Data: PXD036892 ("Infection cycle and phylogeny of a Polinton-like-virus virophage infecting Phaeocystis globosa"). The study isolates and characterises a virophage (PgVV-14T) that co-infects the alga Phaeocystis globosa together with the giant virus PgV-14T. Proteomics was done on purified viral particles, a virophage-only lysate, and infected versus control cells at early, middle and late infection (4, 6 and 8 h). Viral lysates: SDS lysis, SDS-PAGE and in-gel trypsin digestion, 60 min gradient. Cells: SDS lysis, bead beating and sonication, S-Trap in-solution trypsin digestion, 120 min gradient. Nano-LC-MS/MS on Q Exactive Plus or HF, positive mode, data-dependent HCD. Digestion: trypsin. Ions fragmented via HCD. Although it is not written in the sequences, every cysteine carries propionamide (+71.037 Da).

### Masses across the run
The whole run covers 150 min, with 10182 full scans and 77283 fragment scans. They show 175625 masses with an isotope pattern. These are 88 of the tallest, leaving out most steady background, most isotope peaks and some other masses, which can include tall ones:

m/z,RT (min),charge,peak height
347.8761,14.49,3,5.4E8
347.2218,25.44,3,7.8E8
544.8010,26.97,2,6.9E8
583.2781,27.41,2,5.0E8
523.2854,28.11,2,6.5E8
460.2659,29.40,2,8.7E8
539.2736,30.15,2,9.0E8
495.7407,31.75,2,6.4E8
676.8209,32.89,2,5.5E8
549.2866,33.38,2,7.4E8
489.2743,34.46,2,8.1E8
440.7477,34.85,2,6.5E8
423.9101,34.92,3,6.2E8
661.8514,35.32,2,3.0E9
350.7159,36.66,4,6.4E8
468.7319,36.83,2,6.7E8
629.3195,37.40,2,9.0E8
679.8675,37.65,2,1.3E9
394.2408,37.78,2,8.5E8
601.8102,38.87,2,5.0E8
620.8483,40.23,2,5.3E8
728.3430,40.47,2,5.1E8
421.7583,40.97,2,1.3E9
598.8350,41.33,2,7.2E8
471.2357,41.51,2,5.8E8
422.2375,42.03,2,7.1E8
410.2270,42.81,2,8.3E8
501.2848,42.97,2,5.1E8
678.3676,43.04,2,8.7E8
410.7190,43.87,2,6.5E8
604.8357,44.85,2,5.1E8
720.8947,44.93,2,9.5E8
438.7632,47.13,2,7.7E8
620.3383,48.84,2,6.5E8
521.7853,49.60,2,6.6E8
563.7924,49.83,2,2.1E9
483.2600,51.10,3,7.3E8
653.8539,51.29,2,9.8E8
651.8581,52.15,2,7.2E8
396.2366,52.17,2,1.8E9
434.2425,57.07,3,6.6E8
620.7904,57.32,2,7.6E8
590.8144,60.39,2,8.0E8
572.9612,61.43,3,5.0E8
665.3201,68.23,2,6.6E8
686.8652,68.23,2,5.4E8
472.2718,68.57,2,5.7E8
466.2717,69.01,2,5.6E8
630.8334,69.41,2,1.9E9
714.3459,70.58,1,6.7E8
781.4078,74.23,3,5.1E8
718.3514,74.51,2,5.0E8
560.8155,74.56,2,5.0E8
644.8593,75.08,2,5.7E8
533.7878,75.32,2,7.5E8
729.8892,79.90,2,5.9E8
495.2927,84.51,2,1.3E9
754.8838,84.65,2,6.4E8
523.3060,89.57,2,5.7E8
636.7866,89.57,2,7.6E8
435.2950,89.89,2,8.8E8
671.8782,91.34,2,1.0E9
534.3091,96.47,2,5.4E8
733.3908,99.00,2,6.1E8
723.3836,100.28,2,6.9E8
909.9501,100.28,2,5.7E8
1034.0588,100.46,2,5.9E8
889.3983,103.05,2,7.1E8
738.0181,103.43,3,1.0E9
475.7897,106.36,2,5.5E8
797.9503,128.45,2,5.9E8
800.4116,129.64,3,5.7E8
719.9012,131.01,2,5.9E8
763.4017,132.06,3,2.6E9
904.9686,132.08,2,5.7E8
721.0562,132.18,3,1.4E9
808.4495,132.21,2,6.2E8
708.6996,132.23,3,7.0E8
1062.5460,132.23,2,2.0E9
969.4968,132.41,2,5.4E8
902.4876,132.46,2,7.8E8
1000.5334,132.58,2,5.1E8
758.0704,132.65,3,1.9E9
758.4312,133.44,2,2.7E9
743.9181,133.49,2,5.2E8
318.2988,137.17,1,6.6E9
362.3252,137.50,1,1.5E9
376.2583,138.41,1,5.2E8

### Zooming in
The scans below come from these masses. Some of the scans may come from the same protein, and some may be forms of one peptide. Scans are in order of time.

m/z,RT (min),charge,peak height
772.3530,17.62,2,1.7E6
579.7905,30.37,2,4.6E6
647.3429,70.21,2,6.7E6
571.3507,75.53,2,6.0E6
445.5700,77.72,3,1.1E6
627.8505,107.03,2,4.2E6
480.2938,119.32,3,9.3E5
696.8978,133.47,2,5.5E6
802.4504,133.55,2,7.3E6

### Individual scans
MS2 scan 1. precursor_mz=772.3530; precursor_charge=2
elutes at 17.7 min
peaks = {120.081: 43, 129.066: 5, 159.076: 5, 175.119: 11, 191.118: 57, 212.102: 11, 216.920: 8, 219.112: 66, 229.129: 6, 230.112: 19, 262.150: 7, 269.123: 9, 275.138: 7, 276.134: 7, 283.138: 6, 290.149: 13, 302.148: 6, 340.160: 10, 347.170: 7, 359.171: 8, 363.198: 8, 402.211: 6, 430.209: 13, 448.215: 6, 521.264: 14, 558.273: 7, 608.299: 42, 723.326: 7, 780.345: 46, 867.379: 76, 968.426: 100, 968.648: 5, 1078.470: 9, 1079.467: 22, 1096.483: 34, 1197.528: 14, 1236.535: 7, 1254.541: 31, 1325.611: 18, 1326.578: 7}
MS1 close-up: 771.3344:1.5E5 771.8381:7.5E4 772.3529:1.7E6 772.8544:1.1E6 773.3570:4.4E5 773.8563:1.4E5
Fragment matches: 175.119 y1 +R | 262.150 y2 +S | 363.198 y3 +T | 521.264 y5 +GT | 608.299 y6 +S | 723.326 y7 +D | 780.345 y8 +G | 867.379 y9 +S | 968.426 y10 +T | 1096.483 y11 +Q | 1197.528 y12 +T | 1254.541 y13 +G | 219.112 b2 +AF | 290.149 b3 +A | 347.170 b4 +G | 448.215 b5 +T | 1078.470 y11-H2O | 1079.467 y11-NH3 | 1236.535 y13-H2O | 430.209 b5-H2O | 191.118 a2 | 129.066 int. AG | 159.076 int. GT | 212.102 int. TQ-H2O | 230.112 int. TQ | 276.134 int. FAG | 120.081 immonium F
Plausible peptides:
* AFAGTQTSGDSGTTSR	almost certain, 99%
Protein: Uncharacterized AAA domain-containing protein ycf46 (ycf46, A0A891ZQP5, Phaeocystis globosa)

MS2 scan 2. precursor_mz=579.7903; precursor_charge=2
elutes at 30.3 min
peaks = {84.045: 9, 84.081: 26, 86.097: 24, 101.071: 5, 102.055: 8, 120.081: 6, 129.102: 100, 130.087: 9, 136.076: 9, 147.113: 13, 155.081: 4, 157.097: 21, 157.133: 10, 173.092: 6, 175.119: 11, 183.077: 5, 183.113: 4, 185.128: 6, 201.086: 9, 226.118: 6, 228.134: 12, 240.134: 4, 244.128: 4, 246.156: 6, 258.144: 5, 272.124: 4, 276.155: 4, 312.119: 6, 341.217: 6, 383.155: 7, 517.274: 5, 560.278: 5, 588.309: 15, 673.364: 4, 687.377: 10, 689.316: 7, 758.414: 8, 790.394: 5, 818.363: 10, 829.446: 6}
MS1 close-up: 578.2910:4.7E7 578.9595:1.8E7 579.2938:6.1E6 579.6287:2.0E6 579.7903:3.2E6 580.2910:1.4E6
Fragment matches: no assignments
Plausible peptides: unidentified

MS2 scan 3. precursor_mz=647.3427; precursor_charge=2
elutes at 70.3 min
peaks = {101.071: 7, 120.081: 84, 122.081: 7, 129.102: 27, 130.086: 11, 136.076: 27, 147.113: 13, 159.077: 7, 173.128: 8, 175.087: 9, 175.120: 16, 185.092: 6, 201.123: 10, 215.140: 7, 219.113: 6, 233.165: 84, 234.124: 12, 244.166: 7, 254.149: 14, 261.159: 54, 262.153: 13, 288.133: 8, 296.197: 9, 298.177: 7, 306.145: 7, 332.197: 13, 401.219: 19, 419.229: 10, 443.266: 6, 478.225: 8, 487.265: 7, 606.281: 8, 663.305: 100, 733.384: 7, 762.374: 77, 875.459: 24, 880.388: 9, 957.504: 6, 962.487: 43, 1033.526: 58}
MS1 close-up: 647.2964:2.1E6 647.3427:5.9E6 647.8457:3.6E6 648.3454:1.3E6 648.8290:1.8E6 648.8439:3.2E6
Fragment matches: 175.120 y1 +R | 262.153 y2 +S | 478.225 y4 +SE | 606.281 y5 +Q | 663.305 y6 +G | 762.374 y7 +V | 875.459 y8 +L | 962.487 y9 +S | 1033.526 y10 +A | 261.159 b2 +LF | 332.197 b3 +A | 419.229 b4 +S | 401.219 b4-H2O | 233.165 a2 | 159.077 int. AS | 173.128 int. SL-CO | 201.123 int. SL | 219.113 int. FA | 288.133 int. FAS-H2O | 306.145 int. FAS | 101.071 immonium Q | 120.081 immonium F
Plausible peptides:
* LFASLVGQSESR	almost certain, 99%
Protein: Uncharacterized AAA domain-containing protein ycf46 (ycf46, A0A891ZQP5, Phaeocystis globosa)

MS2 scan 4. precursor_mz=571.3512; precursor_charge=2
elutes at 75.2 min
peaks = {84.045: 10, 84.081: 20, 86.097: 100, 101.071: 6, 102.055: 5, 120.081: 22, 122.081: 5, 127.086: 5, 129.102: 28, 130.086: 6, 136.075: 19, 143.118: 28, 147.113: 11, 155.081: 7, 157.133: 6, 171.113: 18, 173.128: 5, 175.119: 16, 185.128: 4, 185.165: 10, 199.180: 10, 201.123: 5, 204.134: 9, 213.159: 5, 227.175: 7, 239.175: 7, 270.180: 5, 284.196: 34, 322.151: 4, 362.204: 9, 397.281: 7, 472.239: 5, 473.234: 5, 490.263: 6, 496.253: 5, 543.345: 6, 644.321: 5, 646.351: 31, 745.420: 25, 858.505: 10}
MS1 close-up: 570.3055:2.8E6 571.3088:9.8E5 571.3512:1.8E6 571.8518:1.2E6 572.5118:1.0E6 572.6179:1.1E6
Fragment matches: 147.113 y1 +K | 204.134 y2 +G | 362.204 y4 +GT | 490.263 y5 +Q | 646.351 y7 +GV | 745.420 y8 +V | 858.505 y9 +L | 171.113 b2 +GL | 284.196 b3 +L | 397.281 b4 +L | 129.102 y1-H2O | 130.086 y1-NH3 | 473.234 y5-NH3 | 143.118 a2 | 185.165 int. LV-CO | 199.180 int. LL-CO | 213.159 int. LV | 227.175 int. LL | 270.180 int. LVG | 84.045 immonium Q-NH3 | 84.081 immonium K-NH3 | 86.097 immonium L/I | 101.071 immonium Q
Plausible peptides:
* GLLLVGVQGTGK	almost certain, 99%
Protein: Uncharacterized AAA domain-containing protein ycf46 (ycf46, A0A891ZQP5, Phaeocystis globosa)

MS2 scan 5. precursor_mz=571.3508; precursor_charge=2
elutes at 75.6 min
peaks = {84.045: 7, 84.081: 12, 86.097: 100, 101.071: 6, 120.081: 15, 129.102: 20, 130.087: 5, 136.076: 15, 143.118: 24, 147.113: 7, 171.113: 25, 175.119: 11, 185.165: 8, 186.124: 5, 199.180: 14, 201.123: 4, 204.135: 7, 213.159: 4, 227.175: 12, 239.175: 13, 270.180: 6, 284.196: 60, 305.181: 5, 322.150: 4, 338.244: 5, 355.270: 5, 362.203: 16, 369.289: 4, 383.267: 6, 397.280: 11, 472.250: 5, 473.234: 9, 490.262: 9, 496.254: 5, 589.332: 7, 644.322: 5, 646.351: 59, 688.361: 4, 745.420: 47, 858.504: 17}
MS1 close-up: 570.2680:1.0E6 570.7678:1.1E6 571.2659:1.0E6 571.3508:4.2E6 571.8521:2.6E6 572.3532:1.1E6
The same precursor as scan 4 and at about the same time. Shared peaks include scan 4's b4, y1, y2, y4, y5, y7, y8 and y9.
Fragment matches: 147.113 y1 +K | 204.135 y2 +G | 305.181 y3 +T | 362.203 y4 +G | 490.262 y5 +Q | 589.332 y6 +V | 646.351 y7 +G | 745.420 y8 +V | 858.504 y9 +L | 171.113 b2 +GL | 284.196 b3 +L | 397.280 b4 +L | 129.102 y1-H2O | 130.087 y1-NH3 | 186.124 y2-H2O | 472.250 y5-H2O | 473.234 y5-NH3 | 143.118 a2 | 369.289 a4 | 185.165 int. LV-CO | 199.180 int. LL-CO | 213.159 int. LV | 227.175 int. LL | 270.180 int. LVG | 383.267 int. LLVG | 84.045 immonium Q-NH3 | 84.081 immonium K-NH3 | 86.097 immonium L/I | 101.071 immonium Q
Plausible peptides:
* GLLLVGVQGTGK	almost certain, 99%
Protein: Uncharacterized AAA domain-containing protein ycf46 (ycf46, A0A891ZQP5, Phaeocystis globosa)

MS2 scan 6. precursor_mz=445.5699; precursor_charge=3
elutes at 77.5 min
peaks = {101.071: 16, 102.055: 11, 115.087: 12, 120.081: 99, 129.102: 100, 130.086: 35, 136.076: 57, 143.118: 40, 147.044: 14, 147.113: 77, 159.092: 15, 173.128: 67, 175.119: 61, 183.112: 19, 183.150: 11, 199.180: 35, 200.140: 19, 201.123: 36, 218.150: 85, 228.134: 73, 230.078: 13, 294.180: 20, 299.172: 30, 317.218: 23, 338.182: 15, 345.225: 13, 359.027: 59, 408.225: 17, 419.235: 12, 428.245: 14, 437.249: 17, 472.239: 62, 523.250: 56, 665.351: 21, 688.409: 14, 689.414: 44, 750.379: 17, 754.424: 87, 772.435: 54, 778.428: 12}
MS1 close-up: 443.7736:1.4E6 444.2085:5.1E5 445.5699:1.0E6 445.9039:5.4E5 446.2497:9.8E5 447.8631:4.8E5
Fragment matches: 147.113 y1 +K | 294.180 y2 +F | 408.225 y3 +N | 523.250 y4 +D | 750.379 y7 +GGL | 472.239 b4 | 129.102 y1-H2O | 130.086 y1-NH3 | 228.134 int. LGG | 120.081 immonium F
Plausible peptides:
* KLDDLGGLDNFK	almost certain, 99%
Protein: Uncharacterized AAA domain-containing protein ycf46 (ycf46, A0A891ZQP5, Phaeocystis globosa)

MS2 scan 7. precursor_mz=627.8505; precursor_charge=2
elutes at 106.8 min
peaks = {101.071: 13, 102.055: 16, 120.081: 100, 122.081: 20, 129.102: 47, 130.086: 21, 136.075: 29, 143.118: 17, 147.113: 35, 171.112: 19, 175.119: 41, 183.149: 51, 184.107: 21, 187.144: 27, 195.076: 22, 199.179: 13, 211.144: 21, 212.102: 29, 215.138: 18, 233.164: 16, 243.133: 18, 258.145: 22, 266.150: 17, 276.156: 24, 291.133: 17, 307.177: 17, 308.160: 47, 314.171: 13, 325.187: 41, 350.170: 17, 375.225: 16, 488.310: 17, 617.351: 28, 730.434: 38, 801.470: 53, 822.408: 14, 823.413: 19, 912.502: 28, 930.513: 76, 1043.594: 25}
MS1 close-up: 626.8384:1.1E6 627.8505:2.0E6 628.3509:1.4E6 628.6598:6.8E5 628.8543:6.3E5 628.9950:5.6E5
Fragment matches: 147.113 y1 +K | 276.156 y2 +E | 375.225 y3 +V | 488.310 y4 +L | 617.351 y5 +E | 730.434 y6 +L | 801.470 y7 +A | 930.513 y8 +E | 1043.594 y9 +L | 212.102 b2 +NP | 325.187 b3 +L | 129.102 y1-H2O | 130.086 y1-NH3 | 258.145 y2-H2O | 912.502 y8-H2O | 195.076 b2-NH3 | 307.177 b3-H2O | 308.160 b3-NH3 | 184.107 a2 | 183.149 int. PL-CO | 211.144 int. PL | 215.138 int. LE-CO | 243.133 int. LE | 314.171 int. LEA | 102.055 immonium E
Plausible peptides:
* NPLEALELVEK	about even, 50%
* NPIEALELVEK	about even, 50%
Mass alone cannot separate the I and L versions.
Protein: Uncharacterized AAA domain-containing protein ycf46 (ycf46, A0A891ZQP5, Phaeocystis globosa)

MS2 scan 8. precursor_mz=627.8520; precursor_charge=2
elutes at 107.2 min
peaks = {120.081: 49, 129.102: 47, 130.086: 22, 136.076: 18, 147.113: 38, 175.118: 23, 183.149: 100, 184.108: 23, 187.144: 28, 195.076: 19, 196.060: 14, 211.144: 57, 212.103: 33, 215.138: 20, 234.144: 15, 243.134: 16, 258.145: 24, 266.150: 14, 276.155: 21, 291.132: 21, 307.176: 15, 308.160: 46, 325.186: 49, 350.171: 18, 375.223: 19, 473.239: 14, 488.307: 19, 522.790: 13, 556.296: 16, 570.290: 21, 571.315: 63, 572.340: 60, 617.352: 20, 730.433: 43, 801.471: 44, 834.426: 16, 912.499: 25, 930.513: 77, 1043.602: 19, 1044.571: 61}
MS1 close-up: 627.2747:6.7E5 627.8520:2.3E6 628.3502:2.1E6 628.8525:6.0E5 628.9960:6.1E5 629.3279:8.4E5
Fragment matches: 147.113 y1 +K | 276.155 y2 +E | 375.223 y3 +V | 488.307 y4 +L | 617.352 y5 +E | 730.433 y6 +L | 801.471 y7 +A | 930.513 y8 +E | 1043.602 y9 +L | 212.103 b2 +NP | 325.186 b3 +L | 129.102 y1-H2O | 130.086 y1-NH3 | 258.145 y2-H2O | 912.499 y8-H2O | 195.076 b2-NH3 | 307.176 b3-H2O | 308.160 b3-NH3 | 184.108 a2 | 183.149 int. PL-CO | 211.144 int. PL | 215.138 int. LE-CO | 243.134 int. LE
Plausible peptides:
* NPLEALELVEK	about even, 50%
* NPIEALELVEK	about even, 50%
Mass alone cannot separate the I and L versions.
Protein: Uncharacterized AAA domain-containing protein ycf46 (ycf46, A0A891ZQP5, Phaeocystis globosa)

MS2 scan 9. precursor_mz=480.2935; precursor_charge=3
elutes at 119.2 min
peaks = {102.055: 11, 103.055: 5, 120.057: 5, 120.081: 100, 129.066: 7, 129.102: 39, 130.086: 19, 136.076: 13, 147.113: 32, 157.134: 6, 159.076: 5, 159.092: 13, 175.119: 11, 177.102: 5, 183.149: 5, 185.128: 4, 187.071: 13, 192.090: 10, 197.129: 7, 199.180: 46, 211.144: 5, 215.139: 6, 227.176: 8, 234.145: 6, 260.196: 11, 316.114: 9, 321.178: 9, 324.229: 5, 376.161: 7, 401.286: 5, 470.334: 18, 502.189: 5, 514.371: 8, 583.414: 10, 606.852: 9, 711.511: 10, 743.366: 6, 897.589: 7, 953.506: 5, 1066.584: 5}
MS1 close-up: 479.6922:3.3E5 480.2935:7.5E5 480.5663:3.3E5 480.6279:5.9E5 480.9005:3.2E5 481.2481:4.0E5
Fragment matches: 147.113 y1 +K | 260.196 y2 +L | 470.334 y4 +PL | 583.414 y5 +L | 711.511 y6 +K | 897.589 y7 +W | 606.852 y10++ +ADE | 227.176 b2 +II | 1066.584 b9 | 129.102 y1-H2O | 130.086 y1-NH3 | 199.180 a2 | 316.114 int. ADE | 324.229 int. LPL | 502.189 int. ADEW | 102.055 immonium E | 159.092 immonium W
Plausible peptides:
* IIADEWKLPLLK	almost certain, 99%
Protein: Uncharacterized AAA domain-containing protein ycf46 (ycf46, A0A891ZQP5, Phaeocystis globosa)

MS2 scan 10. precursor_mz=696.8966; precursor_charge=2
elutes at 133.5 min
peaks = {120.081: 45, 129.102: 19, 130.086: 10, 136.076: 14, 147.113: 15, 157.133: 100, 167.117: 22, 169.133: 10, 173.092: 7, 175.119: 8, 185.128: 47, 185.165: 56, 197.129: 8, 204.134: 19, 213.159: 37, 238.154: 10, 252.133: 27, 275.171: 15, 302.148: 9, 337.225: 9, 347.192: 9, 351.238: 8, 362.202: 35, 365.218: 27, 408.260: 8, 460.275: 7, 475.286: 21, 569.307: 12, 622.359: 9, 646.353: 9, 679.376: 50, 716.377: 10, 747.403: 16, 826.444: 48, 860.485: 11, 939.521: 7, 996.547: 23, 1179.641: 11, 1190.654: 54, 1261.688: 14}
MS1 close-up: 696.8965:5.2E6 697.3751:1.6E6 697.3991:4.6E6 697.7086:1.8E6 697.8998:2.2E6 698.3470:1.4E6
Fragment matches: 147.113 y1 +K | 347.192 y3 +AE | 460.275 y4 +L | 646.353 y5 +W | 747.403 y6 +T | 860.485 y7 +I | 1179.641 y10 +ATF | 213.159 b2 +VL | 129.102 y1-H2O | 130.086 y1-NH3 | 185.165 a2 | 120.081 immonium F
Plausible peptides:
* VLATFITWLAEK picked at isotope +1	highly likely, 90%
Protein: Uncharacterized AAA domain-containing protein ycf46 (ycf46, A0A891ZQP5, Phaeocystis globosa)

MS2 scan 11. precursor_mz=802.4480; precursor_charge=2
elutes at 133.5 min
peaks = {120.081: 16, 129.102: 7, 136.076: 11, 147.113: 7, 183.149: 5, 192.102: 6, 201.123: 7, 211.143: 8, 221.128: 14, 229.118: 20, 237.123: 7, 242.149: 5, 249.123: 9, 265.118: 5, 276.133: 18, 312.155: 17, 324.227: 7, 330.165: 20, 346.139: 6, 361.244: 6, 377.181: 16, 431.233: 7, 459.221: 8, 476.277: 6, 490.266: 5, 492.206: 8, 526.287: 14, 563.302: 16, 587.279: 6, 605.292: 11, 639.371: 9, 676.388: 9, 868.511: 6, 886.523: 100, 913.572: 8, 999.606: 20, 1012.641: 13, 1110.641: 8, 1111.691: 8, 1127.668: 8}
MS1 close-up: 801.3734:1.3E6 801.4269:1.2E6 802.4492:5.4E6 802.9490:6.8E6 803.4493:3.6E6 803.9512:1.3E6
Fragment matches: 147.113 y1 +K | 361.244 y3 +LT | 563.302 y5 +SD | 676.388 y6 +L | 886.523 y8 +PL | 999.606 y9 +I | 1127.668 y10 +Q | 229.118 b2 +LD | 330.165 b3 +T | 605.292 b5 +FQ | 129.102 y1-H2O | 868.511 y8-H2O | 312.155 b3-H2O | 459.221 b4-H2O | 587.279 b5-H2O | 201.123 a2 | 183.149 int. IP-CO | 211.143 int. IP | 221.128 int. TF-CO | 242.149 int. QI | 249.123 int. TF | 276.133 int. FQ | 324.227 int. IPL | 377.181 int. TFQ | 490.266 int. TFQI | 492.206 int. DTFQ | 526.287 int. PLLSD | 639.371 int. PLLSDL | 120.081 immonium F
Plausible peptides:
* LDTFQIPLLSDLTK	almost certain, 99%
Protein: Uncharacterized AAA domain-containing protein ycf46 (ycf46, A0A891ZQP5, Phaeocystis globosa)

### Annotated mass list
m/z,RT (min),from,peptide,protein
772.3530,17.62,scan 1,AFAGTQTSGDSGTTSR,ycf46
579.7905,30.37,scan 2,unassigned,-
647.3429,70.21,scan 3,LFASLVGQSESR,ycf46
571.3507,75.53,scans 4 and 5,GLLLVGVQGTGK,ycf46
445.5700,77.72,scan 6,KLDDLGGLDNFK,ycf46
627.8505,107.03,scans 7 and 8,NPLEALELVEK (I or L uncertain),ycf46
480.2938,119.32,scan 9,IIADEWKLPLLK,ycf46
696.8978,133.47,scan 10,VLATFITWLAEK picked at isotope +1,ycf46
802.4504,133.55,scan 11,LDTFQIPLLSDLTK,ycf46

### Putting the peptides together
- Scans 1, 3, 4, 5, 6, 7, 8, 9, 10 and 11: 8 peptides of Uncharacterized AAA domain-containing protein ycf46 (ycf46, A0A891ZQP5, Phaeocystis globosa). These scans cover residues 66-76, 226-237, 261-272, 278-289, 295-306, 330-357 and 413-426 of its 492 residues.